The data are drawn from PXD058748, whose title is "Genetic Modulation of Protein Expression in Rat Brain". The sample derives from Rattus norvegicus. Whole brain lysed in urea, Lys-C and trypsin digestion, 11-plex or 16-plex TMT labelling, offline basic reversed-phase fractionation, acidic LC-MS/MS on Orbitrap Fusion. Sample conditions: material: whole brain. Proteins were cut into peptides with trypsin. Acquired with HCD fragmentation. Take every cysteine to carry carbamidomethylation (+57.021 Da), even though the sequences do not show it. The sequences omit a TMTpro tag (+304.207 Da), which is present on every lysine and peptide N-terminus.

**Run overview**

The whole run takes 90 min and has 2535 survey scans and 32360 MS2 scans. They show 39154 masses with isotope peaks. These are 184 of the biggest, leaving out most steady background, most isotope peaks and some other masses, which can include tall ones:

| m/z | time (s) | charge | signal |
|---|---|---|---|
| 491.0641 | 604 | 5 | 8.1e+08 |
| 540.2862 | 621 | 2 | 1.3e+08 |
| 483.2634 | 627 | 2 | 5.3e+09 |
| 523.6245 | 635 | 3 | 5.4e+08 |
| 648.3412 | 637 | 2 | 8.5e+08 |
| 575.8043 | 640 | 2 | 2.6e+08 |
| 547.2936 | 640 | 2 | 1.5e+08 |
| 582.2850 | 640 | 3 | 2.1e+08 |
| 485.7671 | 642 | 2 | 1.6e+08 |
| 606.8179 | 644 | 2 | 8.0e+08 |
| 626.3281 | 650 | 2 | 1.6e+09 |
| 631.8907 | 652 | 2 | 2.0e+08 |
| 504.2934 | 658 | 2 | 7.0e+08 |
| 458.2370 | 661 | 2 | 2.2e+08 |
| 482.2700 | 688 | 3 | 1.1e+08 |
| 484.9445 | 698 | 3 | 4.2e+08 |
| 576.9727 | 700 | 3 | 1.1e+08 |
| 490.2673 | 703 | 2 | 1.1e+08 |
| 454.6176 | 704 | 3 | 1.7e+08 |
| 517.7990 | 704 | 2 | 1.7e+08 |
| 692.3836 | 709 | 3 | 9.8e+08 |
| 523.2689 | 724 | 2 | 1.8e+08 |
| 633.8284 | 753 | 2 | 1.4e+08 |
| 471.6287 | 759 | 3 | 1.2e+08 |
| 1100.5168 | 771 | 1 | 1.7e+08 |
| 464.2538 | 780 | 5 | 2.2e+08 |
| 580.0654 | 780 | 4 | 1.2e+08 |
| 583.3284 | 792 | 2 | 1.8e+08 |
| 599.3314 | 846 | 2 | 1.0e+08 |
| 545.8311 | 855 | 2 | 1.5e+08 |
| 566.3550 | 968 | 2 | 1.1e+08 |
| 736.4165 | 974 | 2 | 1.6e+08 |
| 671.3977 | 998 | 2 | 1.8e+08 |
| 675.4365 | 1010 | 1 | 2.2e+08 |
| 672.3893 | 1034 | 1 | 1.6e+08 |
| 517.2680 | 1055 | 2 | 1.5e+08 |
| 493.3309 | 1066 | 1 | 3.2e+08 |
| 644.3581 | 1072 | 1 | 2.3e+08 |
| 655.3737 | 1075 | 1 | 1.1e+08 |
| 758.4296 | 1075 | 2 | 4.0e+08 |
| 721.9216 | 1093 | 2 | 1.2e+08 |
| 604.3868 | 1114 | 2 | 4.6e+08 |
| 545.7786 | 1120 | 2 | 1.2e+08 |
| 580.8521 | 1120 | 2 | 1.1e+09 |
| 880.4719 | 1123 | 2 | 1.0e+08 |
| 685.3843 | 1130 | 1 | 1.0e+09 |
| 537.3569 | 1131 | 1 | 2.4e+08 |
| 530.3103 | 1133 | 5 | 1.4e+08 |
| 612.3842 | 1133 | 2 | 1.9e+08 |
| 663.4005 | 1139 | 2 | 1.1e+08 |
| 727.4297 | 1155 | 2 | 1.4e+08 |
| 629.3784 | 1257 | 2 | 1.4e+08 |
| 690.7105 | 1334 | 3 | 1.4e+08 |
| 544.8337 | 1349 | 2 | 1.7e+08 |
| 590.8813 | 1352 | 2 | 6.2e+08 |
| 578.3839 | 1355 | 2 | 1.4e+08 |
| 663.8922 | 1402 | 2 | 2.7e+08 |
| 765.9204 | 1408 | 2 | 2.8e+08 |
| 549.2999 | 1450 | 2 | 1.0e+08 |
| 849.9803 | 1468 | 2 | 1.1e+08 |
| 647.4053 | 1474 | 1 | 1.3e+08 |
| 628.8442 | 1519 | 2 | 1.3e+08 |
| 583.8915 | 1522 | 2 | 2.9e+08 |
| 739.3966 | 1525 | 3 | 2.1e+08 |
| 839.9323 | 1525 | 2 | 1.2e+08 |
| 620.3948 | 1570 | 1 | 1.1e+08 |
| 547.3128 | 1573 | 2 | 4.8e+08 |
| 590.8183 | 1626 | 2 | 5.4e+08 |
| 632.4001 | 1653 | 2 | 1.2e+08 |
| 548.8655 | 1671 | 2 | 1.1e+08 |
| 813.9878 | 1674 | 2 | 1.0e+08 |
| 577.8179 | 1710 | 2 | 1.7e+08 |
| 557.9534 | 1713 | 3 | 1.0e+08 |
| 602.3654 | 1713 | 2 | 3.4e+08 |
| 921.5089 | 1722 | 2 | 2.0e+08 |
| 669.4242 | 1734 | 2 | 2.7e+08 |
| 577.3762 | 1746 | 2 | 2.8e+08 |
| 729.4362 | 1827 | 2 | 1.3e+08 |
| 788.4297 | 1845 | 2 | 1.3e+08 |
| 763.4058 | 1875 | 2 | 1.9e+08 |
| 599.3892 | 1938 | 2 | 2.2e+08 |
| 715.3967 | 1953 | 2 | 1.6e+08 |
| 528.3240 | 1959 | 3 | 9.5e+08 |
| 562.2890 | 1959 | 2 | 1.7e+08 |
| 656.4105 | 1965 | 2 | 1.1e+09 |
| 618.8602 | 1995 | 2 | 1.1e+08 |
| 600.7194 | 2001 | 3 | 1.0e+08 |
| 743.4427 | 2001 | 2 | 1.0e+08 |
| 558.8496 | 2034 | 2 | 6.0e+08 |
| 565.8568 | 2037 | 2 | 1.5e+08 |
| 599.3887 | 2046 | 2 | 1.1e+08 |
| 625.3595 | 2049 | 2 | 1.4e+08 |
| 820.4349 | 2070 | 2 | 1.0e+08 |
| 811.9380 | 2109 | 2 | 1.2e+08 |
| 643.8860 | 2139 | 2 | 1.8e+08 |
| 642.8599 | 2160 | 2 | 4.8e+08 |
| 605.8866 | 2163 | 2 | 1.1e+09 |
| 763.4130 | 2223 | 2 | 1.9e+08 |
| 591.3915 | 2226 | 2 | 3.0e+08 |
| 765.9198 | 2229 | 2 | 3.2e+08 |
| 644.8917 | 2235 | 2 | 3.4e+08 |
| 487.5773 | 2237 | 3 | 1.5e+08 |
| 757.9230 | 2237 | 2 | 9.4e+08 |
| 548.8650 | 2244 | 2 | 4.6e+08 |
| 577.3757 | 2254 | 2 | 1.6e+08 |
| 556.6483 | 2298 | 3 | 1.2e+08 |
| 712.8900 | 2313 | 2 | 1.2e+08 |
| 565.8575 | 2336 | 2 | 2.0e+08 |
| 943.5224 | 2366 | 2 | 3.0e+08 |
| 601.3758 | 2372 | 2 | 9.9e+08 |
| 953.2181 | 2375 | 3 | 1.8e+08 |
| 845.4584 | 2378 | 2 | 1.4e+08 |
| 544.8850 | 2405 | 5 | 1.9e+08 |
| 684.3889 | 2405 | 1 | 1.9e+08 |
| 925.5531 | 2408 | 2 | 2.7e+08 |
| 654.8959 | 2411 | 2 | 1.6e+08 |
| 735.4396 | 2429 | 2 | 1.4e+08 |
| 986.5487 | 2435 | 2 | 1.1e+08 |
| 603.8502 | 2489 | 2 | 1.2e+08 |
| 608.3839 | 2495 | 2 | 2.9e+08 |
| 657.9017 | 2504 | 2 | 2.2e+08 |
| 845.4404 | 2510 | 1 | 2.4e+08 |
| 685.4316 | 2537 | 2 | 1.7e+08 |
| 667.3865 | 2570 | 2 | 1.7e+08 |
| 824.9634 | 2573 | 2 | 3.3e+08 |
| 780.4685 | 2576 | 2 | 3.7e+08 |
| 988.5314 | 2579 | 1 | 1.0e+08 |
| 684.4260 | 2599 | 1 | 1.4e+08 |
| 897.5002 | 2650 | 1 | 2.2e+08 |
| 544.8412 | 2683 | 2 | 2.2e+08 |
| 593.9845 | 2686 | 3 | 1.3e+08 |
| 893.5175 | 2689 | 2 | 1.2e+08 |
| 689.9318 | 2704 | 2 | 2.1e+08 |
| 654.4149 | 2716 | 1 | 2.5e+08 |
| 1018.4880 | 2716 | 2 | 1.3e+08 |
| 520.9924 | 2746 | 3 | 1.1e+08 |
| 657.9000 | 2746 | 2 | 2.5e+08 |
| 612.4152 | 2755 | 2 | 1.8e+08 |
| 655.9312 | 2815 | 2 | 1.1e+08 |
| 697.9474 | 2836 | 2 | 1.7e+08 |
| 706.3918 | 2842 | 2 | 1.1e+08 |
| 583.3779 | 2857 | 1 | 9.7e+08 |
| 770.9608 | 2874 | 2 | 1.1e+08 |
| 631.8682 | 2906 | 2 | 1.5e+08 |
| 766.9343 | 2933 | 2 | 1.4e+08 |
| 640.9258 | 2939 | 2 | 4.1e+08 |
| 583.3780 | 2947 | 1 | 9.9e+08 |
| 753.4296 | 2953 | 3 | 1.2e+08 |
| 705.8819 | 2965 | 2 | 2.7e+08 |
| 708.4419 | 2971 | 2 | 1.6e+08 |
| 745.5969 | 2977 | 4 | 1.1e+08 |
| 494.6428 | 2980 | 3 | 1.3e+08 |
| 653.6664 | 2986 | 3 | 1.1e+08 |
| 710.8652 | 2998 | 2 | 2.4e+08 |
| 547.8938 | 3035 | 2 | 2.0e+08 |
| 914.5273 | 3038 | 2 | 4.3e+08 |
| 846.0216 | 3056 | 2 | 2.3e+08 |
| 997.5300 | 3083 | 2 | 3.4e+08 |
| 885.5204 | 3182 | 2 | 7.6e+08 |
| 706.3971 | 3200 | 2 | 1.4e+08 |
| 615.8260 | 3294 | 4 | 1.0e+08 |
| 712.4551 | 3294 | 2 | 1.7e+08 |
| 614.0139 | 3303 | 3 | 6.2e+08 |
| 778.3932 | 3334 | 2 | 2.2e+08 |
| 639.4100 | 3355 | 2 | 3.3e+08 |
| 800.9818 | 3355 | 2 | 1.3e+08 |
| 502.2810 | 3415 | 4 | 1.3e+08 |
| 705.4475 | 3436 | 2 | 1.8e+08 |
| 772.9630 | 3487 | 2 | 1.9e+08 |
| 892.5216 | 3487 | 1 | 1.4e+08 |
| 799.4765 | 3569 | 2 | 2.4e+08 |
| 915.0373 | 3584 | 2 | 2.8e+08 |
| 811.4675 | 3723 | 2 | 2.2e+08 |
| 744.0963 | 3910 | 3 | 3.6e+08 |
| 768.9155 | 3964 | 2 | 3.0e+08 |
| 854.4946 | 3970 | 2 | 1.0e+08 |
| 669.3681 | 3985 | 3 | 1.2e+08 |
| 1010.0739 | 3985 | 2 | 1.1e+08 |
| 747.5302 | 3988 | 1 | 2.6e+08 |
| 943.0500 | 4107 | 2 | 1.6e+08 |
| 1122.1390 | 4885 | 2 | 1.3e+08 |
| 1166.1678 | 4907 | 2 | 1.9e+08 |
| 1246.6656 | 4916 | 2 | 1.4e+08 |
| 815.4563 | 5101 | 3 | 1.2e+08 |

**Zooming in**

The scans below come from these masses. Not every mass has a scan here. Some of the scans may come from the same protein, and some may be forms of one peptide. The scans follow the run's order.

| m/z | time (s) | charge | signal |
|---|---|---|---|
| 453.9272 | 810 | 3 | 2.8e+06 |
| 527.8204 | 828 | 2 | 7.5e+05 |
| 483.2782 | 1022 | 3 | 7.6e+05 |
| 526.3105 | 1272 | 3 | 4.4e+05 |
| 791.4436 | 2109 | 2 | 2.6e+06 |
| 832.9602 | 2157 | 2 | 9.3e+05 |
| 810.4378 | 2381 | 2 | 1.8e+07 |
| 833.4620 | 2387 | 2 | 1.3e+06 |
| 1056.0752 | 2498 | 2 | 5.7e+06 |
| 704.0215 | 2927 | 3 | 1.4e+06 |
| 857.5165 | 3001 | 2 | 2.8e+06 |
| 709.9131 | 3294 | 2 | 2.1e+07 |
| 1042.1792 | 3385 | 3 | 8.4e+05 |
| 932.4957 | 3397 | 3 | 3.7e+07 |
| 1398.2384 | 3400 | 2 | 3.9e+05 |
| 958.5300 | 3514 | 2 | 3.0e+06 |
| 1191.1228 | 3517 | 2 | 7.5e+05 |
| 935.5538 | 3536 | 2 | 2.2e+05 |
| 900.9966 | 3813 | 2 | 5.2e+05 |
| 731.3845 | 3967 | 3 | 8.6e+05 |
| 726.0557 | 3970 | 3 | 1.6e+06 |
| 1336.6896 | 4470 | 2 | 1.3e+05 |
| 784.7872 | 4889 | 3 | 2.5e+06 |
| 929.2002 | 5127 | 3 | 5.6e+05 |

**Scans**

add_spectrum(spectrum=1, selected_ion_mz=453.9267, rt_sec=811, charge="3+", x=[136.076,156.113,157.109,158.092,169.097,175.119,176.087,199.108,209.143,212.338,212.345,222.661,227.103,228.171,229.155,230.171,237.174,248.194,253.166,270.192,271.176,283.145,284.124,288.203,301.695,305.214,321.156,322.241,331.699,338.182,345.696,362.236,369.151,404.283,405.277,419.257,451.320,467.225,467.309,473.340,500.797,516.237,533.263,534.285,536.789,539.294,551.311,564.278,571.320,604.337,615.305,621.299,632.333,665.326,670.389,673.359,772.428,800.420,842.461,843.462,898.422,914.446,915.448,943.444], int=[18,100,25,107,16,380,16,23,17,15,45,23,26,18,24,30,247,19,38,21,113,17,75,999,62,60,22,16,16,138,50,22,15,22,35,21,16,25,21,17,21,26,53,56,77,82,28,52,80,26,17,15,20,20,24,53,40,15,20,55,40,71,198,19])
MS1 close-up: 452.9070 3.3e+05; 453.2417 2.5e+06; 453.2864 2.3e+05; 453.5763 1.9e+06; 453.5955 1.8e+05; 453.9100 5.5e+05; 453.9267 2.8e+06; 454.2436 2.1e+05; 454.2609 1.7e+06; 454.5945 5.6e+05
Match: GGDRVPADLR (65%); or GGDRVPADIR (35%)
Mass alone cannot separate the I and L versions.
Fragment matches for the first candidate: y1-H2O+ = 157.109 | y1-NH3+ = 158.092 | int. PA = 169.097 | y1+ = 175.119 | y2-H2O+ = 270.192 | y2-NH3+ = 271.176 | int. PAD = 284.124 | y2+ = 288.203 | cleaved tag = 305.214 | b4++ = 345.696 | b1+ = 362.236 | b2+ = 419.257 | b3+ = 534.285 | b8++ = 536.789 | y5+ = 571.320 | y6+ = 670.389 | b4-NH3+ = 673.359 | b5-NH3+ = 772.428

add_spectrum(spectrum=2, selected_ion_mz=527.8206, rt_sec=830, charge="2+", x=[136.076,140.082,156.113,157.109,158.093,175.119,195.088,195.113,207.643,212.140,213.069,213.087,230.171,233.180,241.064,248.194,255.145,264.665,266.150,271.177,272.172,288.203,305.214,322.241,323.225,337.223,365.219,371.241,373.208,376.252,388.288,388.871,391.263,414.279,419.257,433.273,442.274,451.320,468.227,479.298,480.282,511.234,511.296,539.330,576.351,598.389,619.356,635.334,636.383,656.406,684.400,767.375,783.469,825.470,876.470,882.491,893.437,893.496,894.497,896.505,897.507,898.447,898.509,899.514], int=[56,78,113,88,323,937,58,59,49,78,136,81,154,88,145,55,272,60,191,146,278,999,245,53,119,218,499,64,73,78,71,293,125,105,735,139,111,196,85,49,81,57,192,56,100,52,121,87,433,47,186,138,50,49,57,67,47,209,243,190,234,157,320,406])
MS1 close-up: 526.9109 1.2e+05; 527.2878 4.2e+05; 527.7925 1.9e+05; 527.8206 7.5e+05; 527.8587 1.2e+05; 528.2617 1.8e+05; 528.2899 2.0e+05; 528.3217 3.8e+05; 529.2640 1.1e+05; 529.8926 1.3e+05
Match: NPPAVPR (99%)
Fragment matches: y1-H2O+ = 157.109 | y1-NH3+ = 158.093 | y1+ = 175.119 | y2-NH3+ = 255.145 | int. PPA = 266.150 | y2+ = 272.172 | cleaved tag = 305.214 | int. PPAV = 365.219 | y3+ = 371.241 | a1+ = 391.263 | b1+ = 419.257 | y4+ = 442.274 | y5+ = 539.330 | y6-NH3+ = 619.356 | y6+ = 636.383 | a4+ = 656.406 | b4+ = 684.400 | b5+ = 783.469

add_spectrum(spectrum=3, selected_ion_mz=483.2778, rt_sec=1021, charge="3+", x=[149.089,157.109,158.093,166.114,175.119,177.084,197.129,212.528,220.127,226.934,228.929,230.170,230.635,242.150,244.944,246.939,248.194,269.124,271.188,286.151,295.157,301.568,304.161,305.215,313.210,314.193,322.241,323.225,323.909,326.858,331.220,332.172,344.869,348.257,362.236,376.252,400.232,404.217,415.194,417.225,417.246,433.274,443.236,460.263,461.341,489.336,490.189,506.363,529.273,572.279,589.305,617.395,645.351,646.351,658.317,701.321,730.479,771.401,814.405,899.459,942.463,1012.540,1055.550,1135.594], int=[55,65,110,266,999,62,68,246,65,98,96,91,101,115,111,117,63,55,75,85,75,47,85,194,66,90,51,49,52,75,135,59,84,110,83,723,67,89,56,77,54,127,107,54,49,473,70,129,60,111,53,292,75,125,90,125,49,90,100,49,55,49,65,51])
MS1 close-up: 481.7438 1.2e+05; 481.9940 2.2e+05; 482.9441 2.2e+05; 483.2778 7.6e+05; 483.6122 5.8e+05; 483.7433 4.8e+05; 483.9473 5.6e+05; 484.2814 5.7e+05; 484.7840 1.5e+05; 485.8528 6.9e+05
Match: ALQLEEERR (99%)
Fragment matches: y1-H2O+ = 157.109 | y1-NH3+ = 158.093 | y2++ = 166.114 | y1+ = 175.119 | y3++ = 230.635 | int. LQ = 242.150 | y4-H2O++ = 286.151 | y4++ = 295.157 | cleaved tag = 305.215 | y2-H2O+ = 313.210 | y2-NH3+ = 314.193 | y2+ = 331.220 | a1+ = 348.257 | b1+ = 376.252 | int. EER = 415.194 | y3-NH3+ = 443.236 | y3+ = 460.263 | a2+ = 461.341 | b2+ = 489.336 | y4-NH3+ = 572.279 | y4+ = 589.305 | b3+ = 617.395 | y5-NH3+ = 701.321 | b4+ = 730.479 | y6-NH3+ = 814.405 | y7-NH3+ = 942.463 | y8-NH3+ = 1055.550

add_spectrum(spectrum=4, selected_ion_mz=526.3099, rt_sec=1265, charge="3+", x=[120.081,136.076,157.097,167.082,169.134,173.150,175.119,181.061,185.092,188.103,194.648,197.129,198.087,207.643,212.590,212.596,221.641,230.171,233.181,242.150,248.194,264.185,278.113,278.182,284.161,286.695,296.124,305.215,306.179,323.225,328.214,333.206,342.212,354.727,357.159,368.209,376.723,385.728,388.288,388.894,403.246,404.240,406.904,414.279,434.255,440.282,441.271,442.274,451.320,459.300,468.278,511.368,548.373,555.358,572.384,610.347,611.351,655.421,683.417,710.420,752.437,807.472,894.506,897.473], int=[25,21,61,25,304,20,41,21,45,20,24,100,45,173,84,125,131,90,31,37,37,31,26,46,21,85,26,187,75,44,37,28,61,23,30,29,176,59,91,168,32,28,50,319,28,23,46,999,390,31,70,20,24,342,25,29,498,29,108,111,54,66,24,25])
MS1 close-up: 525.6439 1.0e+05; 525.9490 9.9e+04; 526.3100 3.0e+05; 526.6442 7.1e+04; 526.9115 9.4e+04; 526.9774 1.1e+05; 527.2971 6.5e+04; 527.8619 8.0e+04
Match: HLQSPVCK (99%)
Fragment matches: int. SP-CO = 157.097 | int. SP-H2O = 167.082 | int. PV-CO = 169.134 | int. SP = 185.092 | int. PV = 197.129 | b1++ = 221.641 | int. LQ = 242.150 | b2++ = 278.182 | int. SPV = 284.161 | cleaved tag = 305.215 | y2++ = 306.179 | b3-H2O++ = 333.206 | b3++ = 342.212 | int. PVC = 357.159 | b4-H2O++ = 376.723 | b4++ = 385.728 | y4++ = 404.240 | a1+ = 414.279 | b5++ = 434.255 | b1+ = 442.274 | y1+ = 451.320 | b2+ = 555.358 | y2+ = 611.351 | a3+ = 655.421 | b3+ = 683.417 | y3+ = 710.420 | b4-H2O+ = 752.437 | y4+ = 807.472 | y5+ = 894.506

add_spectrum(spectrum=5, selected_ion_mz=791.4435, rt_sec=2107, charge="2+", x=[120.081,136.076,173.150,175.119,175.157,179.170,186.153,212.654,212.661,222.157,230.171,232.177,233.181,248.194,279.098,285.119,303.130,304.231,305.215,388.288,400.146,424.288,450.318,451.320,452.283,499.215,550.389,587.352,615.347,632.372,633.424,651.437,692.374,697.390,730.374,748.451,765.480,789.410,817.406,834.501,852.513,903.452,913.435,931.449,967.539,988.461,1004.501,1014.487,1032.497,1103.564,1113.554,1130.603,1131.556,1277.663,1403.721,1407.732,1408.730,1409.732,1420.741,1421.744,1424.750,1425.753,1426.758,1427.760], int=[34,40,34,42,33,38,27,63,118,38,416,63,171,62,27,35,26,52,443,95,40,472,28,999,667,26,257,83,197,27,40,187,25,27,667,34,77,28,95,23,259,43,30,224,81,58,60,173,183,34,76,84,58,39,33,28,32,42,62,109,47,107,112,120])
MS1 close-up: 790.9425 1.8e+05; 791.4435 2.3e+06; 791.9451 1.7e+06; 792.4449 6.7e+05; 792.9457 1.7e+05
Match: FYDSNTVK (99%)
Fragment matches: immonium F = 120.081 | immonium Y = 136.076 | int. YD = 279.098 | int. SNT-H2O = 285.119 | int. SNT = 303.130 | cleaved tag = 305.215 | a1+ = 424.288 | y1+ = 451.320 | b1+ = 452.283 | y2+ = 550.389 | a2+ = 587.352 | b2+ = 615.347 | y3-H2O+ = 633.424 | y3+ = 651.437 | b3+ = 730.374 | y4-NH3+ = 748.451 | y4+ = 765.480 | a4+ = 789.410 | b4+ = 817.406 | y5-H2O+ = 834.501 | y5+ = 852.513 | a5+ = 903.452 | b5-H2O+ = 913.435 | b5+ = 931.449 | y6+ = 967.539 | a6+ = 1004.501 | b6-H2O+ = 1014.487 | b6+ = 1032.497 | a7+ = 1103.564 | b7-H2O+ = 1113.554 | y7+ = 1130.603 | b7+ = 1131.556

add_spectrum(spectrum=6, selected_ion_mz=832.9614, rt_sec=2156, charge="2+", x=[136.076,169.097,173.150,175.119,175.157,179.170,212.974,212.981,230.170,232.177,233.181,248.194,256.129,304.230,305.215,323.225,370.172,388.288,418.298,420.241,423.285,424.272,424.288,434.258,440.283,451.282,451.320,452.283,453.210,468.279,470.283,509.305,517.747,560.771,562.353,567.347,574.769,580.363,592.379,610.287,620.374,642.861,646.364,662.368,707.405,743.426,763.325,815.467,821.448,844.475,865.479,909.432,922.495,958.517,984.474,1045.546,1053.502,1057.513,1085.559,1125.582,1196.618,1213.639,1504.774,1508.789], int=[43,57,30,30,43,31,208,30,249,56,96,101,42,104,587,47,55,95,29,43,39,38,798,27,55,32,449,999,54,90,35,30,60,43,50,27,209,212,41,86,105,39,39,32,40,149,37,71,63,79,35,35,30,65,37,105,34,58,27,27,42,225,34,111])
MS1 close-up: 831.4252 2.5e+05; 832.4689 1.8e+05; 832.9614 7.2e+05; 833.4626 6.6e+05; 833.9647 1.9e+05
Match: FPASNTYEK (99%)
Fragment matches: immonium Y = 136.076 | int. PA = 169.097 | int. PAS = 256.129 | cleaved tag = 305.215 | int. PASN = 370.172 | a1+ = 424.288 | y1+ = 451.320 | b1+ = 452.283 | y2-H2O+ = 562.353 | y2+ = 580.363 | a3+ = 592.379 | b3+ = 620.374 | b4+ = 707.405 | y3+ = 743.426 | b5+ = 821.448 | y4+ = 844.475 | b6+ = 922.495 | y5+ = 958.517 | y6+ = 1045.546 | b7+ = 1085.559 | y8-NH3+ = 1196.618 | y8+ = 1213.639

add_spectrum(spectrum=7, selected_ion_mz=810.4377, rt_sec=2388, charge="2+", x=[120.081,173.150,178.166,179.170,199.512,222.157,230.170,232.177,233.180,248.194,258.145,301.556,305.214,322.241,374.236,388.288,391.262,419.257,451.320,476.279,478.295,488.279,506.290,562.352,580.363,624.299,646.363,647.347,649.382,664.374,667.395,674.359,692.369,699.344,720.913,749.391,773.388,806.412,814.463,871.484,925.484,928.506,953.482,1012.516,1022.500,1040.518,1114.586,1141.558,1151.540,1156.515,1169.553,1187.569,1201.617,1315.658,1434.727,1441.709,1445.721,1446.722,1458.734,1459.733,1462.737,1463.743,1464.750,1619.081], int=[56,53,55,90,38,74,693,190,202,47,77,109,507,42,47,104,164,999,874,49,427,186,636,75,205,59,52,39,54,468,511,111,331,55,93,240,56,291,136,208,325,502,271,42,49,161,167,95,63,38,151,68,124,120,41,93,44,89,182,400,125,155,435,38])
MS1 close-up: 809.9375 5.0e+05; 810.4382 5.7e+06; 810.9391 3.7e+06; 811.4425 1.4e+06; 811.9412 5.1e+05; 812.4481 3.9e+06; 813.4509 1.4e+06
Match: NSWGGFSEK (99%)
Fragment matches: immonium F = 120.081 | cleaved tag = 305.214 | a1+ = 391.262 | b1+ = 419.257 | y1+ = 451.320 | a2+ = 478.295 | b2-H2O+ = 488.279 | b2+ = 506.290 | y2-H2O+ = 562.352 | y2+ = 580.363 | y3-H2O+ = 649.382 | a3+ = 664.374 | y3+ = 667.395 | b3-H2O+ = 674.359 | b3+ = 692.369 | b4+ = 749.391 | b5+ = 806.412 | y4+ = 814.463 | y5+ = 871.484 | a6+ = 925.484 | y6+ = 928.506 | b6+ = 953.482 | a7+ = 1012.516 | b7-H2O+ = 1022.500 | b7+ = 1040.518 | y7+ = 1114.586 | a8+ = 1141.558 | b8-H2O+ = 1151.540 | b8+ = 1169.553 | y8+ = 1201.617

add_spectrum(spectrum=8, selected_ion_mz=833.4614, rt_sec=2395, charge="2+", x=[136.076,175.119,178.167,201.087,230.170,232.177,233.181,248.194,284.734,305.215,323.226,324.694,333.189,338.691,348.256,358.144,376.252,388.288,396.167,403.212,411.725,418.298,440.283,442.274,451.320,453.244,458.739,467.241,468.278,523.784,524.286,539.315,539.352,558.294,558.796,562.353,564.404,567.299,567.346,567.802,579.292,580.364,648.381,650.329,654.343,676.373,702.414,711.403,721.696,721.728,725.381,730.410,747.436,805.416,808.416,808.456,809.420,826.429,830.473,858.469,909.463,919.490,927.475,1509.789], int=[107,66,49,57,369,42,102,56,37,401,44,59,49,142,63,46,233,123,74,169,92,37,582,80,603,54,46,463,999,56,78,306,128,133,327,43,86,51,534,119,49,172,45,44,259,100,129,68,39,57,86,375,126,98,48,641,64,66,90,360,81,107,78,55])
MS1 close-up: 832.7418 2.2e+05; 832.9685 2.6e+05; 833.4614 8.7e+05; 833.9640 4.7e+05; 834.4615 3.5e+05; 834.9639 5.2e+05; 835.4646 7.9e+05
Match: YVYQPMEK (95%)
Fragment matches: immonium Y = 136.076 | cleaved tag = 305.215 | int. PME = 358.144 | a1+ = 440.283 | y1+ = 451.320 | b1+ = 468.278 | a2+ = 539.352 | y2-H2O+ = 562.353 | b2+ = 567.346 | y2+ = 580.364 | a3+ = 702.414 | y3+ = 711.403 | b3+ = 730.410 | y4+ = 808.456 | a4+ = 830.473 | b4+ = 858.469 | y5-NH3+ = 919.490
Likely also present: AYDATTHFETTCDDIK [z=3] - b2+ = 539.315 | y2+ = 564.404 | b3+ = 654.343 | b4+ = 725.381 | b5+ = 826.429 | b6+ = 927.475

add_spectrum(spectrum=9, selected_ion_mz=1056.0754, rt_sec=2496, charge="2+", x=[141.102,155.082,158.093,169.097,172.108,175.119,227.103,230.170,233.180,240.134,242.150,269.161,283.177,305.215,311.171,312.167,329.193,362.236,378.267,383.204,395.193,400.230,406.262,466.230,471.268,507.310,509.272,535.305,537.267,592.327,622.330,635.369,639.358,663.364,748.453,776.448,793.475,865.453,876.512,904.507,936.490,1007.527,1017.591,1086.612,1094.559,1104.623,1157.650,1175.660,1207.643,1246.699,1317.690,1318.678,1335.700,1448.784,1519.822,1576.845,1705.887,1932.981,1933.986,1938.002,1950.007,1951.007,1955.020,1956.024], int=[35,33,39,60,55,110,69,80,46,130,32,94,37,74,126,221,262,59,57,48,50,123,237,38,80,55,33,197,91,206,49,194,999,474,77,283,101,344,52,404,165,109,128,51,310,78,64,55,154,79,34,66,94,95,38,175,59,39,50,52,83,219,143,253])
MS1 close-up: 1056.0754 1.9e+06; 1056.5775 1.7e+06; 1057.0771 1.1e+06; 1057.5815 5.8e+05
Match: TEGALQISAAPEPAAAPGR (99%)
Fragment matches: int. AP-CO = 141.102 | int. PG = 155.082 | y1-NH3+ = 158.093 | int. AP = 169.097 | y1+ = 175.119 | int. PE = 227.103 | int. AAP = 240.134 | int. LQ = 242.150 | cleaved tag = 305.215 | int. PAAA = 311.171 | y3-NH3+ = 312.167 | y3+ = 329.193 | a1+ = 378.267 | y4-NH3+ = 383.204 | int. APEP = 395.193 | y4+ = 400.230 | b1+ = 406.262 | int. PEPAA = 466.230 | y5+ = 471.268 | a2+ = 507.310 | b2+ = 535.305 | int. PEPAAA = 537.267 | b3+ = 592.327 | y7-NH3+ = 622.330 | a4+ = 635.369 | y7+ = 639.358 | b4+ = 663.364 | a5+ = 748.453 | b5+ = 776.448 | y9+ = 865.453 | a6+ = 876.512 | b6+ = 904.507 | y10+ = 936.490 | y11+ = 1007.527 | b7+ = 1017.591 | b8-H2O+ = 1086.612 | y12+ = 1094.559 | b8+ = 1104.623 | b9-H2O+ = 1157.650 | b9+ = 1175.660 | y13+ = 1207.643 | b10+ = 1246.699 | y14-H2O+ = 1317.690 | y14-NH3+ = 1318.678 | y14+ = 1335.700 | y15+ = 1448.784 | y16+ = 1519.822 | y17+ = 1576.845 | y18+ = 1705.887

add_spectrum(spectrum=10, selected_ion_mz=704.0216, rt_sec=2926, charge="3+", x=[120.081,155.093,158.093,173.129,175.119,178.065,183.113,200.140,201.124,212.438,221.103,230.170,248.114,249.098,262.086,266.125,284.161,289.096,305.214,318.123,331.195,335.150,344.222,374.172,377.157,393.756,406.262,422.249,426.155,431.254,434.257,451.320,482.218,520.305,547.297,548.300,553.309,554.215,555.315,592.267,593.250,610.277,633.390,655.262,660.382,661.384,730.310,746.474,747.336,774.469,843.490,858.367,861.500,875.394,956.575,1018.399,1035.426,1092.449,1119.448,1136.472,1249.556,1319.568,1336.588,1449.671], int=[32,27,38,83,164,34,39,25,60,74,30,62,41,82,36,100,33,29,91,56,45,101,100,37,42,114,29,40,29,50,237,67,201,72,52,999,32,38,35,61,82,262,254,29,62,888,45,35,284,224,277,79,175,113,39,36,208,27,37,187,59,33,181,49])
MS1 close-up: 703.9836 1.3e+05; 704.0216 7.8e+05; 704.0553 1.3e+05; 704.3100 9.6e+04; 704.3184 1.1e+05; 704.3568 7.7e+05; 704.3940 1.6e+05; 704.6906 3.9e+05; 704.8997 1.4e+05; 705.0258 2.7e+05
Match: ENLLSLTCQHQFCR (99%)
Fragment matches: immonium F = 120.081 | y1-NH3+ = 158.093 | int. LS-CO = 173.129 | y1+ = 175.119 | int. LS-H2O = 183.113 | int. LS = 201.124 | int. TC = 262.086 | int. QH = 266.125 | int. CQ = 289.096 | cleaved tag = 305.214 | y2-NH3+ = 318.123 | y2+ = 335.150 | y5++ = 374.172 | a1+ = 406.262 | int. CQH = 426.155 | b1+ = 434.257 | y3+ = 482.218 | a2+ = 520.305 | b2+ = 548.300 | int. CQHQ = 554.215 | y4-H2O+ = 592.267 | y4-NH3+ = 593.250 | y4+ = 610.277 | a3+ = 633.390 | b3+ = 661.384 | y5-NH3+ = 730.310 | a4+ = 746.474 | y5+ = 747.336 | b4+ = 774.469 | b5-H2O+ = 843.490 | y6-NH3+ = 858.367 | b5+ = 861.500 | y6+ = 875.394 | b6-H2O+ = 956.575 | y7-NH3+ = 1018.399 | y7+ = 1035.426 | y8-NH3+ = 1119.448 | y8+ = 1136.472 | y9+ = 1249.556 | y10-NH3+ = 1319.568 | y10+ = 1336.588 | y11+ = 1449.671

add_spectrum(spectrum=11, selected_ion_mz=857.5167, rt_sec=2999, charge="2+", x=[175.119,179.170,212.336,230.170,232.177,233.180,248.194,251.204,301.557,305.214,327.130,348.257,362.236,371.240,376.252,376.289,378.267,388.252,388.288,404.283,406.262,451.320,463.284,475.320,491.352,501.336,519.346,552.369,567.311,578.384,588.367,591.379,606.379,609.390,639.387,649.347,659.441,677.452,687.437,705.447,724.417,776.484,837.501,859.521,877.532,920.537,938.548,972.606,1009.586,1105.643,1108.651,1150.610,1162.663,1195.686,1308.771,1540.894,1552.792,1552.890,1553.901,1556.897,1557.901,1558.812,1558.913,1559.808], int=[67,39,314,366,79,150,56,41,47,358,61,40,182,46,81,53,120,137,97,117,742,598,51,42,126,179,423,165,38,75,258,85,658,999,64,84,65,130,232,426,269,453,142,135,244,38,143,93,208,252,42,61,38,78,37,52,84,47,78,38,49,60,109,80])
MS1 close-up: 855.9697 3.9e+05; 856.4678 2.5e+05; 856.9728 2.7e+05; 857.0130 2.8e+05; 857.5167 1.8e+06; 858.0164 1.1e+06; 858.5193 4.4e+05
Match: TISVATLDGTK (99%)
Fragment matches: cleaved tag = 305.214 | a1+ = 378.267 | b1+ = 406.262 | y1+ = 451.320 | a2+ = 491.352 | b2-H2O+ = 501.336 | b2+ = 519.346 | y2+ = 552.369 | a3+ = 578.384 | b3-H2O+ = 588.367 | y3-H2O+ = 591.379 | b3+ = 606.379 | y3+ = 609.390 | a4+ = 677.452 | b4-H2O+ = 687.437 | b4+ = 705.447 | y4+ = 724.417 | b5+ = 776.484 | y5+ = 837.501 | b6-H2O+ = 859.521 | b6+ = 877.532 | y6-H2O+ = 920.537 | y6+ = 938.548 | b7-H2O+ = 972.606 | y7+ = 1009.586 | b8+ = 1105.643 | y8+ = 1108.651 | b9+ = 1162.663 | y9+ = 1195.686 | y10+ = 1308.771

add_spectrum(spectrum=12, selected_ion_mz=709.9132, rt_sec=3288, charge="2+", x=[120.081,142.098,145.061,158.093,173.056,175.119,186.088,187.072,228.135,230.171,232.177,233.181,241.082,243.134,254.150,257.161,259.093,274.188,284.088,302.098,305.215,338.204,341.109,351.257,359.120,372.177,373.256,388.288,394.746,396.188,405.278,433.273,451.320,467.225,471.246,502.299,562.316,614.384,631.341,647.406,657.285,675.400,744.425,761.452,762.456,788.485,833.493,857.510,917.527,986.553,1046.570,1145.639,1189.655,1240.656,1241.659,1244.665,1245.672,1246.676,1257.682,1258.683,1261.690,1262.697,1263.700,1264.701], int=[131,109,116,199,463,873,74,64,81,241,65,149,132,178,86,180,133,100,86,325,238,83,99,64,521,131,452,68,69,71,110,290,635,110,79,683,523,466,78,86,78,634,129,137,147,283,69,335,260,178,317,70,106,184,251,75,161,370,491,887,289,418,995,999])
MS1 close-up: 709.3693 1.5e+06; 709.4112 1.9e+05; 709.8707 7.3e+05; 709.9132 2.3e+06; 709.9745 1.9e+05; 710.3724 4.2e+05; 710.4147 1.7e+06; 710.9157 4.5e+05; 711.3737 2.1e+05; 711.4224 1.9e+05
Match: QEILEEVVR (99%)
Fragment matches: y1-NH3+ = 158.093 | y1+ = 175.119 | y2-NH3+ = 257.161 | y2+ = 274.188 | cleaved tag = 305.215 | int. LEE = 372.177 | y3+ = 373.256 | a1+ = 405.278 | b1+ = 433.273 | int. LEEV = 471.246 | y4+ = 502.299 | b2+ = 562.316 | y5+ = 631.341 | a3+ = 647.406 | b3+ = 675.400 | y6+ = 744.425 | b4+ = 788.485 | y7+ = 857.510 | b5+ = 917.527 | y8+ = 986.553 | b6+ = 1046.570 | b7+ = 1145.639

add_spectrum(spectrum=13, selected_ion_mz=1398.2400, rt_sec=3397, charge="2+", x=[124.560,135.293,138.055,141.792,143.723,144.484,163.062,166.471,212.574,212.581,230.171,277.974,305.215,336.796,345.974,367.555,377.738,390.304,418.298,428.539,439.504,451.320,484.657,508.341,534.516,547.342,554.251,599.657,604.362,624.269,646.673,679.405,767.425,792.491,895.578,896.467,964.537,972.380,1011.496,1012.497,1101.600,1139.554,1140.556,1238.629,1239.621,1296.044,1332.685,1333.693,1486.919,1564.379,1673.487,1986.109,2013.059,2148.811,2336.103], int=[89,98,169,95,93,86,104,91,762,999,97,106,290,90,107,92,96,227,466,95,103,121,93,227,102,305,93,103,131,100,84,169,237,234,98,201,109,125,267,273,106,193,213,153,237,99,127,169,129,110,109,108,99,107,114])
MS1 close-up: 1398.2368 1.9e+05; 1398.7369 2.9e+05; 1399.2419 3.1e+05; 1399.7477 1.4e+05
Match: IEGYEDQVLITEHGDLGNGK (99%)
Fragment matches: cleaved tag = 305.215 | a1+ = 390.304 | b1+ = 418.298 | y1+ = 451.320 | y2+ = 508.341 | b2+ = 547.342 | b3+ = 604.362 | y4+ = 679.405 | b4+ = 767.425 | y5+ = 792.491 | b5+ = 896.467 | y7+ = 964.537 | b6+ = 1011.496 | b6+ 13C = 1012.497 | y8+ = 1101.600 | b7+ = 1139.554 | b7+ 13C = 1140.556 | b8+ = 1238.629 | b9-H2O+ = 1333.693

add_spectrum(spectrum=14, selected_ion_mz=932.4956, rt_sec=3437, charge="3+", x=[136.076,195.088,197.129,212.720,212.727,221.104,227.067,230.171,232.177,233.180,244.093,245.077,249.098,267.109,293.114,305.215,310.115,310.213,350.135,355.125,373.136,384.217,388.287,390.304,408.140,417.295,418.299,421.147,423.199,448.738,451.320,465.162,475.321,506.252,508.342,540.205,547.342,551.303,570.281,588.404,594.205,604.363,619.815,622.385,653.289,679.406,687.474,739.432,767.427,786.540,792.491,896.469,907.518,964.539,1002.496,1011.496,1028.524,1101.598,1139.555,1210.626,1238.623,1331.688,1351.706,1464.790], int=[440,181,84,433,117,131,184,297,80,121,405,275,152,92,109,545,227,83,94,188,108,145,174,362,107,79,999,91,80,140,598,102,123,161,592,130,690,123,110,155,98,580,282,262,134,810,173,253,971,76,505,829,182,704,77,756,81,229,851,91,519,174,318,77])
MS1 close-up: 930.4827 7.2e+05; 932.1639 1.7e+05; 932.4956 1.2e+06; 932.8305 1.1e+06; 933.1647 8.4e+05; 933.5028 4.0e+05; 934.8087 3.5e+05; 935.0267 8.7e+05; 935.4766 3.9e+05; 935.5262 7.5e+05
Same neutral mass as scan 13, at another charge. The peaks in common include scan 13's b7+, b8+, y1+, y2+, y4+, y5+, y7+ and y8+.
Match: IEGYEDQVLITEHGDLGNGK (99%)
Fragment matches: immonium Y = 136.076 | int. HG = 195.088 | int. ED-H2O = 227.067 | int. DQ = 244.093 | int. ED = 245.077 | int. EH-H2O = 249.098 | int. EH = 267.109 | int. YE = 293.114 | cleaved tag = 305.215 | int. HGD = 310.115 | int. EGY = 350.135 | int. EDQ-H2O = 355.125 | int. EDQ = 373.136 | a1+ = 390.304 | int. YED = 408.140 | b1+ = 418.299 | int. HGDL = 423.199 | y1+ = 451.320 | int. GYED = 465.162 | y2+ = 508.342 | b2+ = 547.342 | y8++ = 551.303 | b3+ = 604.363 | y3+ = 622.385 | y4+ = 679.406 | a4+ = 739.432 | b4+ = 767.427 | y5+ = 792.491 | b5+ = 896.469 | y6+ = 907.518 | y7+ = 964.539 | b15++ = 1002.496 | b6+ = 1011.496 | y8+ = 1101.598 | b7+ = 1139.555 | a8+ = 1210.626 | b8+ = 1238.623 | y10+ = 1331.688 | b9+ = 1351.706 | b10+ = 1464.790

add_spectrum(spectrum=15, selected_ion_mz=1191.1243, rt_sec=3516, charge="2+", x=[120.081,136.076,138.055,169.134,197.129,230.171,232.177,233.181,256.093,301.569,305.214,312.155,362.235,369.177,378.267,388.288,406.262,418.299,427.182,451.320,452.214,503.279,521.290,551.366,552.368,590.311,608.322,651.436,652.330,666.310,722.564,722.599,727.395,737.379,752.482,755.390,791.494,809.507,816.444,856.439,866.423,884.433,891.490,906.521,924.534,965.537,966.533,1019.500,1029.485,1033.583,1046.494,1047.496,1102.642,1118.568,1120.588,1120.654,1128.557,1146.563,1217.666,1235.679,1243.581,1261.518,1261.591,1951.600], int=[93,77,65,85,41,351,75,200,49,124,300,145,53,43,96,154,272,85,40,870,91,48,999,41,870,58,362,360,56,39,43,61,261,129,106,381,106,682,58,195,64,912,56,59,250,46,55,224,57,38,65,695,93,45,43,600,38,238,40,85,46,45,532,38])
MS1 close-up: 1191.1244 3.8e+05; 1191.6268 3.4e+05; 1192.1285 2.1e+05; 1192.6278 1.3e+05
Match: TDSFEYVDPVDGTVTK (99%)
Fragment matches: immonium F = 120.081 | immonium Y = 136.076 | int. PV-CO = 169.134 | int. PV = 197.129 | cleaved tag = 305.214 | int. VDP = 312.155 | int. PVDG = 369.177 | a1+ = 378.267 | b1+ = 406.262 | int. DPVD = 427.182 | y1+ = 451.320 | b2-H2O+ = 503.279 | b2+ = 521.290 | y2+ = 552.368 | b3-H2O+ = 590.311 | b3+ = 608.322 | y3+ = 651.436 | a4+ = 727.395 | b4-H2O+ = 737.379 | y4+ = 752.482 | b4+ = 755.390 | y5-H2O+ = 791.494 | y5+ = 809.507 | a5+ = 856.439 | b5-H2O+ = 866.423 | b5+ = 884.433 | y6-H2O+ = 906.521 | y6+ = 924.534 | a6+ = 1019.500 | b6-H2O+ = 1029.485 | b6+ = 1047.496 | y8-H2O+ = 1102.642 | a7+ = 1118.568 | y8+ = 1120.654 | b7-H2O+ = 1128.557 | b7+ = 1146.563 | y9-H2O+ = 1217.666 | y9+ = 1235.679 | b8-H2O+ = 1243.581 | b8+ = 1261.591

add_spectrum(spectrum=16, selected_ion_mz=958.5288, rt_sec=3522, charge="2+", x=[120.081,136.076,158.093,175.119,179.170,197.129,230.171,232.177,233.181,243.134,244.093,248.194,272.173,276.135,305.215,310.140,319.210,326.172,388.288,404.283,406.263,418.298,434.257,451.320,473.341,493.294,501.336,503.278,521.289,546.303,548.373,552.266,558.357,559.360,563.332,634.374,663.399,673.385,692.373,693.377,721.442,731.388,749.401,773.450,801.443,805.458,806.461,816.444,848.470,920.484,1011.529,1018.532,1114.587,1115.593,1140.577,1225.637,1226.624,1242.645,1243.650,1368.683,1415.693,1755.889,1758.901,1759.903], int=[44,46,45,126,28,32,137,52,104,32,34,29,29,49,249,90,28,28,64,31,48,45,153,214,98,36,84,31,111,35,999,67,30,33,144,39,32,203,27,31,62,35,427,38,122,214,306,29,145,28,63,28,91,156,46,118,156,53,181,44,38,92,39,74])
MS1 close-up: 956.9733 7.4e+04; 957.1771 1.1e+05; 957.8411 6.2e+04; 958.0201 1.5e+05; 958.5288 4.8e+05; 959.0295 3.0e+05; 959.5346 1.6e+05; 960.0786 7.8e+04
Match: ESLDVYELDPK (99%)
Fragment matches: immonium Y = 136.076 | cleaved tag = 305.215 | int. LDP = 326.172 | a1+ = 406.263 | b1+ = 434.257 | y1+ = 451.320 | a2+ = 493.294 | b2-H2O+ = 503.278 | b2+ = 521.289 | y2+ = 548.373 | b3+ = 634.374 | y3+ = 663.399 | b4-H2O+ = 731.388 | b4+ = 749.401 | b5+ = 848.470 | b6+ = 1011.529 | b7+ = 1140.577 | b9+ = 1368.683

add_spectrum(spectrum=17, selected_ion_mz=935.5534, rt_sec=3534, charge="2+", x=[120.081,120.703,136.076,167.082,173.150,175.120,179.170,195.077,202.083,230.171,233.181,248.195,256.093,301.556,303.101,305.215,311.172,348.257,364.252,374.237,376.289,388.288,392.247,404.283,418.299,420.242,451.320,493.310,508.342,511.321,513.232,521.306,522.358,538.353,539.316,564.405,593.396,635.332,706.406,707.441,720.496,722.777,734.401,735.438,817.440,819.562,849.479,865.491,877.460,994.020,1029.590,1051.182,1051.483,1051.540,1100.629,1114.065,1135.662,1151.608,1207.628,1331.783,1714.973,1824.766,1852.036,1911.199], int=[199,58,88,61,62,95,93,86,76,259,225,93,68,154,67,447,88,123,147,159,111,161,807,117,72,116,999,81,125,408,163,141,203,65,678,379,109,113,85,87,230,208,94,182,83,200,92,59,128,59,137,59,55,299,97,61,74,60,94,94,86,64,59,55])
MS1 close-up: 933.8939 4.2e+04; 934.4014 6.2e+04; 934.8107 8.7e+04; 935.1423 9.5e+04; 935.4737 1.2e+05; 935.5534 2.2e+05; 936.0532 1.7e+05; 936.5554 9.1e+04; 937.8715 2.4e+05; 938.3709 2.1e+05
Match: SFPVNSDVGVLK (99%)
Fragment matches: immonium F = 120.081 | int. NS = 202.083 | cleaved tag = 305.215 | int. PVN = 311.172 | a1+ = 364.252 | b1+ = 392.247 | y1+ = 451.320 | int. PVNSD = 513.232 | b2-H2O+ = 521.306 | b2+ = 539.316 | y2+ = 564.405 | a4+ = 707.441 | y4+ = 720.496 | b4+ = 735.438 | y5+ = 819.562 | b5+ = 849.479 | b7+ = 1051.540 | y8+ = 1135.662 | b9+ = 1207.628 | y10+ = 1331.783

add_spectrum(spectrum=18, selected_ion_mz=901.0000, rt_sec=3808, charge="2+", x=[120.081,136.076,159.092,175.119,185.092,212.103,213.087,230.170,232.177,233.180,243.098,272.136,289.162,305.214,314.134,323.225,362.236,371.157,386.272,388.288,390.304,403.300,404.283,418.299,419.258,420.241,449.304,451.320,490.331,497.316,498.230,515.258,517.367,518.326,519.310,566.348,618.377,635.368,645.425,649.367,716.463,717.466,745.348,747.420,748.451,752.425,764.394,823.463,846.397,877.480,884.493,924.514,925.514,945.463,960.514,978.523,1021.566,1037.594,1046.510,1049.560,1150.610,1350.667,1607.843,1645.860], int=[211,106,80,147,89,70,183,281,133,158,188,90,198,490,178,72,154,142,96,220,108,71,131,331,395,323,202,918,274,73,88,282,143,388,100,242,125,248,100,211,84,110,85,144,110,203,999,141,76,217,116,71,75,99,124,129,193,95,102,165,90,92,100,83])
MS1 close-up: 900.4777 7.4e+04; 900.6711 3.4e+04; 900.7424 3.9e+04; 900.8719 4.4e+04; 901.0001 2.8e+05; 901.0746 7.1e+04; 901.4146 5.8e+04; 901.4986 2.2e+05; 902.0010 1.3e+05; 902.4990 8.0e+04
Match: GGVMDITAWDK (90%)
Fragment matches: immonium W = 159.092 | cleaved tag = 305.214 | b1+ = 362.236 | b2+ = 419.258 | y1+ = 451.320 | a3+ = 490.331 | b3+ = 518.326 | y2+ = 566.348 | b4+ = 649.367 | y3+ = 752.425 | b5+ = 764.394 | y4+ = 823.463 | b6+ = 877.480 | y5+ = 924.514 | y5+ 13C = 925.514 | b7-H2O+ = 960.514 | b7+ = 978.523 | a8+ = 1021.566 | y6+ = 1037.594 | b8+ = 1049.560 | b10+ = 1350.667

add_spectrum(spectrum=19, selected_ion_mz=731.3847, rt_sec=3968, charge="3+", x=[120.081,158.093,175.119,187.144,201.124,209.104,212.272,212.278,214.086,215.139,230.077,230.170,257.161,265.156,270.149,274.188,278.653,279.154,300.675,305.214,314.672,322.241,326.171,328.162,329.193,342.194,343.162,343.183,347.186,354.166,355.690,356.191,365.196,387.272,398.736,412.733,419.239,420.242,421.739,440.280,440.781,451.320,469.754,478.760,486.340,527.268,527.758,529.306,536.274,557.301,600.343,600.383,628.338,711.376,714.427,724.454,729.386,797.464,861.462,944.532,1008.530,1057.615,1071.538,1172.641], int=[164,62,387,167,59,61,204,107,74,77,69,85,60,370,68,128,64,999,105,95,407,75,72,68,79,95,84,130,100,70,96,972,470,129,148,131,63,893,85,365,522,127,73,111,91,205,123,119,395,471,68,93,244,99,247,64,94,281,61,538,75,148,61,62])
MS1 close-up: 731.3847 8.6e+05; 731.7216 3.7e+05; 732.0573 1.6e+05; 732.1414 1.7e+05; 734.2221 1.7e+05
Match: DHATLNDIFM(+15.99)NNVIVR (99%)
Fragment matches: immonium F = 120.081 | y1-NH3+ = 158.093 | y1+ = 175.119 | int. TL-CO = 187.144 | int. HA = 209.104 | int. TL = 215.139 | int. ND = 230.077 | y2-NH3+ = 257.161 | b2-H2O++ = 270.149 | y2+ = 274.188 | b2++ = 279.154 | cleaved tag = 305.214 | b3++ = 314.672 | int. NNV = 328.162 | int. LND = 343.162 | b4-H2O++ = 356.191 | b4++ = 365.196 | y3+ = 387.272 | b5-H2O++ = 412.733 | b1+ = 420.242 | b5++ = 421.739 | b6-H2O++ = 469.754 | b6++ = 478.760 | y4+ = 486.340 | b7-H2O++ = 527.268 | b7-NH3++ = 527.758 | a2+ = 529.306 | b7++ = 536.274 | b2+ = 557.301 | a3+ = 600.343 | y5+ = 600.383 | b3+ = 628.338 | b4-H2O+ = 711.376 | y6+ = 714.427 | b4+ = 729.386 | y7-CH4SO+ = 797.464 | y7+ = 861.462 | y8-CH4SO+ = 944.532 | y8+ = 1008.530 | y9-CH4SO+ = 1057.615 | b7+ = 1071.538 | y10-CH4SO+ = 1172.641

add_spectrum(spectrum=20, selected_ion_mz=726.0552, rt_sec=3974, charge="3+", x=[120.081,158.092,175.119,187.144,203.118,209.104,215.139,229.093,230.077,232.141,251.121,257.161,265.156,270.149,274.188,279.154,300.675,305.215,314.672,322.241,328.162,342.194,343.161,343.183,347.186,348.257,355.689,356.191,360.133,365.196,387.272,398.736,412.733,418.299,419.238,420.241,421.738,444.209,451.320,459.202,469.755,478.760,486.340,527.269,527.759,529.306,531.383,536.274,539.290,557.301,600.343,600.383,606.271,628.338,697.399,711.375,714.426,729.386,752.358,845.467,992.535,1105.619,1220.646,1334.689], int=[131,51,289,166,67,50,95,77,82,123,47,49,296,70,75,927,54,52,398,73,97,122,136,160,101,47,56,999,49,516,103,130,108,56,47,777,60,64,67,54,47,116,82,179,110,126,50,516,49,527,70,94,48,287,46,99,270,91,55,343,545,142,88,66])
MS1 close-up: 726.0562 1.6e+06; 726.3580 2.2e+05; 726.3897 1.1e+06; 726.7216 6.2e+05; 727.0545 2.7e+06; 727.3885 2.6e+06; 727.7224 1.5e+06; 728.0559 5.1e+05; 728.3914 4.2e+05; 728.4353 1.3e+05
Compared with scan 19, this peptide measures about 15.99 Da lighter. Recurring here: that scan's b6++, b7++, y1+, y2+, y3+, y4+, y5+ and y6+. Moved by the same mass: scan 19's y7+ to 845.467, y8+ to 992.535.
Match: DHATLNDIFMNNVIVR (99%)
Fragment matches: immonium F = 120.081 | y1-NH3+ = 158.092 | y1+ = 175.119 | int. TL-CO = 187.144 | int. HA = 209.104 | int. TL = 215.139 | int. NN = 229.093 | int. ND = 230.077 | y2-NH3+ = 257.161 | b2-H2O++ = 270.149 | y2+ = 274.188 | b2++ = 279.154 | cleaved tag = 305.215 | b3++ = 314.672 | int. NNV = 328.162 | int. LND = 343.161 | b4-H2O++ = 356.191 | int. MNN = 360.133 | b4++ = 365.196 | y3+ = 387.272 | b5-H2O++ = 412.733 | b1+ = 420.241 | b5++ = 421.738 | int. TLND = 444.209 | int. MNNV = 459.202 | b6-H2O++ = 469.755 | b6++ = 478.760 | y4+ = 486.340 | b7-H2O++ = 527.269 | b7-NH3++ = 527.759 | a2+ = 529.306 | b7++ = 536.274 | b2-H2O+ = 539.290 | b2+ = 557.301 | a3+ = 600.343 | y5+ = 600.383 | b3+ = 628.338 | y6-NH3+ = 697.399 | b4-H2O+ = 711.375 | y6+ = 714.426 | b4+ = 729.386 | y7+ = 845.467 | y8+ = 992.535 | y9+ = 1105.619 | y10+ = 1220.646 | y11+ = 1334.689

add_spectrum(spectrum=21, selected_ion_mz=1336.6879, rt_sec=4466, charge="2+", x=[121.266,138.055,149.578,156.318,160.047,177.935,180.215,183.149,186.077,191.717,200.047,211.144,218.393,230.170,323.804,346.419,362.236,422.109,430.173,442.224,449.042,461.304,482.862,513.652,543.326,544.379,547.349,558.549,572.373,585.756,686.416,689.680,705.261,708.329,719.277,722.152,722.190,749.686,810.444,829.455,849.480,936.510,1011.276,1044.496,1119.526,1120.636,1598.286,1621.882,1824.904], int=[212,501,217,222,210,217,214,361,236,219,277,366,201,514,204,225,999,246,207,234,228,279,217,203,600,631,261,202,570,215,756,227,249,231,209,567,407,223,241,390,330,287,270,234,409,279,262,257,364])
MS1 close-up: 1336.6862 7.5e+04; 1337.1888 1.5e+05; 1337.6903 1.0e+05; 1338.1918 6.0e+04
Match: GPINYSLAGTYICEATNPIGTR (90%)
Fragment matches: b1+ = 362.236 | y5+ = 543.326 | a3+ = 544.379 | b3+ = 572.373 | b4+ = 686.416 | y8+ = 829.455 | b5+ = 849.480 | b6+ = 936.510 | b8+ = 1120.636

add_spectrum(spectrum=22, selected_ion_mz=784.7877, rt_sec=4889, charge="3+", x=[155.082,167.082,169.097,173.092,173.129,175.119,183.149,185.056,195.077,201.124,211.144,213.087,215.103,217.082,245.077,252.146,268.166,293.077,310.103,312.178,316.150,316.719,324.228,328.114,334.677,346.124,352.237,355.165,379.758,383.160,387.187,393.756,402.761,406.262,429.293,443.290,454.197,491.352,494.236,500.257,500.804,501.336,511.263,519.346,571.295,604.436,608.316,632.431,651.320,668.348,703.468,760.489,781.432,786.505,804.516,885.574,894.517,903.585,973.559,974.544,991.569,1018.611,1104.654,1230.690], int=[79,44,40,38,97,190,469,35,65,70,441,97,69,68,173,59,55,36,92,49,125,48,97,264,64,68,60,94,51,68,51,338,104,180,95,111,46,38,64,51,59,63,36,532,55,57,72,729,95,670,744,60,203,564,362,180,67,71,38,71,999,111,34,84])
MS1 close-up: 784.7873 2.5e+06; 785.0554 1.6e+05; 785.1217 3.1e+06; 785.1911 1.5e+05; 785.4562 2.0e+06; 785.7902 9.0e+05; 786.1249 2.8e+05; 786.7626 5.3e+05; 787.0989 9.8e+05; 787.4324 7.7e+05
Match: TLLATVDETIPILPASTHR (99%)
Fragment matches: int. AT-H2O = 155.082 | int. PA = 169.097 | int. AT = 173.092 | int. TV-CO = 173.129 | y1+ = 175.119 | int. IP-CO = 183.149 | int. TV = 201.124 | int. IP = 211.144 | int. VD = 215.103 | int. DE-CO = 217.082 | int. DE = 245.077 | y2+ = 312.178 | int. TVD = 316.150 | int. IPI = 324.228 | int. DET-H2O = 328.114 | y6++ = 334.677 | int. DET = 346.124 | int. ATVD = 387.187 | b1+ = 406.262 | a2+ = 491.352 | int. PASTH = 494.236 | y4+ = 500.257 | b2-H2O+ = 501.336 | b2+ = 519.346 | y5+ = 571.295 | a3+ = 604.436 | b3+ = 632.431 | y6-NH3+ = 651.320 | y6+ = 668.348 | b4+ = 703.468 | y7+ = 781.432 | b5-H2O+ = 786.505 | b5+ = 804.516 | b6-H2O+ = 885.574 | y8+ = 894.517 | b6+ = 903.585 | y9-H2O+ = 973.559 | y9-NH3+ = 974.544 | y9+ = 991.569 | b7+ = 1018.611 | y10+ = 1104.654 | b9-H2O+ = 1230.690

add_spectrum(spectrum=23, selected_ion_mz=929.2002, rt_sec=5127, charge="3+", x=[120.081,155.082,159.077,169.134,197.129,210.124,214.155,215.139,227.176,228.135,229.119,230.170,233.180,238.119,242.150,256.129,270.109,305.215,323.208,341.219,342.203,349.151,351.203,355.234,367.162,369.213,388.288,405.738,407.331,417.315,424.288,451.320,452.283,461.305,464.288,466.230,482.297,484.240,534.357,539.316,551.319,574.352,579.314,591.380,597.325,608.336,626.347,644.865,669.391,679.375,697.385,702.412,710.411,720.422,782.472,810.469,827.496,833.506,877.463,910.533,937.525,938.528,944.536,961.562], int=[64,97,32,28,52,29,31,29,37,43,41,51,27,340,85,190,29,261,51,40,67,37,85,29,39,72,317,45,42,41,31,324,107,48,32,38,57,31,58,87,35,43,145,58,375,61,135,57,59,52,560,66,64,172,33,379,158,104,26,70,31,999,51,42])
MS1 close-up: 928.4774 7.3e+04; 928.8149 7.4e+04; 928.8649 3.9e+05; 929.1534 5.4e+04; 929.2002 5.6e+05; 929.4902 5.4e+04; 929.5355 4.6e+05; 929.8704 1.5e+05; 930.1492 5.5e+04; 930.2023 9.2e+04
Match: FSSALQPGTLLDLLQIEGM(+15.99)K (90%)
Fragment matches: immonium F = 120.081 | int. PG = 155.082 | int. SA = 159.077 | int. TL-H2O = 197.129 | int. LQ-CO = 214.155 | int. TL = 215.139 | int. LL = 227.176 | int. LD = 229.119 | int. PGT-H2O = 238.119 | int. LQ = 242.150 | int. PGT = 256.129 | cleaved tag = 305.215 | int. LLD = 342.203 | int. LLQ = 355.234 | int. PGTL = 369.213 | a1+ = 424.288 | y1+ = 451.320 | b1+ = 452.283 | int. PGTLL = 482.297 | y2-CH4SO+ = 534.357 | b2+ = 539.316 | y3-CH4SO+ = 591.380 | int. PGTLLD = 597.325 | b3-H2O+ = 608.336 | b3+ = 626.347 | a4+ = 669.391 | b4-H2O+ = 679.375 | b4+ = 697.385 | y4-CH4SO+ = 720.422 | a5+ = 782.472 | b5+ = 810.469 | y5-CH4SO+ = 833.506 | a6+ = 910.533 | b6+ = 938.528 | y6-CH4SO+ = 961.562

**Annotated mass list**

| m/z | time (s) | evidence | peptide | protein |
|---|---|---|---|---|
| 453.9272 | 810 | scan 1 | GGDRVPADLR (I or L uncertain) | Atp1a2 (or a close relative) |
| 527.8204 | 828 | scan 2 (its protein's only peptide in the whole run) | NPPAVPR | Cables2 (rests on one peptide) |
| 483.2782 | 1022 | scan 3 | ALQLEEERR | Ezr |
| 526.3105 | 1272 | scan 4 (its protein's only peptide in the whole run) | HLQSPVCK | Necab2 (rests on one peptide) |
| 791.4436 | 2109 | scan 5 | FYDSNTVK | Pak2 |
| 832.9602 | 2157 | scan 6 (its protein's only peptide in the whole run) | FPASNTYEK | Snph (rests on one peptide) |
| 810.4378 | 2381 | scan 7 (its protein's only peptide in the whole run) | NSWGGFSEK | Atl1 (rests on one peptide) |
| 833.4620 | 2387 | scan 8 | YVYQPMEK | Arcn1 |
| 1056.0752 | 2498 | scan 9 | TEGALQISAAPEPAAAPGR | Shank2 |
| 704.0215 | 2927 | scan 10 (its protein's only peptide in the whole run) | ENLLSLTCQHQFCR | Arih2 (rests on one peptide) |
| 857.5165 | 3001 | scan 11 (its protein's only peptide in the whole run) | TISVATLDGTK | Vldlr (rests on one peptide) |
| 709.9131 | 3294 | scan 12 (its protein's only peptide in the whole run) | QEILEEVVR | Evl (rests on one peptide) |
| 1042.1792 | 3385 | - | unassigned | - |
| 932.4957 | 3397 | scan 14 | IEGYEDQVLITEHGDLGNGK | Capza2 |
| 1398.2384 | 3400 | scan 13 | IEGYEDQVLITEHGDLGNGK | Capza2 |
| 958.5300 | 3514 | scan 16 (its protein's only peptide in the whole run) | ESLDVYELDPK | Asah1 (rests on one peptide) |
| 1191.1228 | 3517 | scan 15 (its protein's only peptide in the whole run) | TDSFEYVDPVDGTVTK | Pgm5 (rests on one peptide) |
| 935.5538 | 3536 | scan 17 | SFPVNSDVGVLK | Arcn1 |
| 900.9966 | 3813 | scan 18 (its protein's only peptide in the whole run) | GGVMDITAWDK | Mctp1 (rests on one peptide) |
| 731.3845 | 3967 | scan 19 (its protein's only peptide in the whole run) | DHATLNDIFM(+15.99)NNVIVR | Srgap3 (rests on one peptide) |
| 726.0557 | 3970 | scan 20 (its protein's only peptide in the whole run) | DHATLNDIFMNNVIVR | Srgap3 (rests on one peptide) |
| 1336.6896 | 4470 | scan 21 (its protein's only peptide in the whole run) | GPINYSLAGTYICEATNPIGTR | Nectin1 (rests on one peptide) |
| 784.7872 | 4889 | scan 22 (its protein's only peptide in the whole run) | TLLATVDETIPILPASTHR | Ptk2 (rests on one peptide) |
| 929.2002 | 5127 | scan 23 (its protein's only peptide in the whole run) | FSSALQPGTLLDLLQIEGM(+15.99)K | Vps37c (rests on one peptide) |

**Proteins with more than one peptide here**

- Scans 8 and 17: 2 peptides of Coatomer subunit delta (Arcn1, Q66H80). These scans cover residues 56-63 and 352-363 of its 511 residues.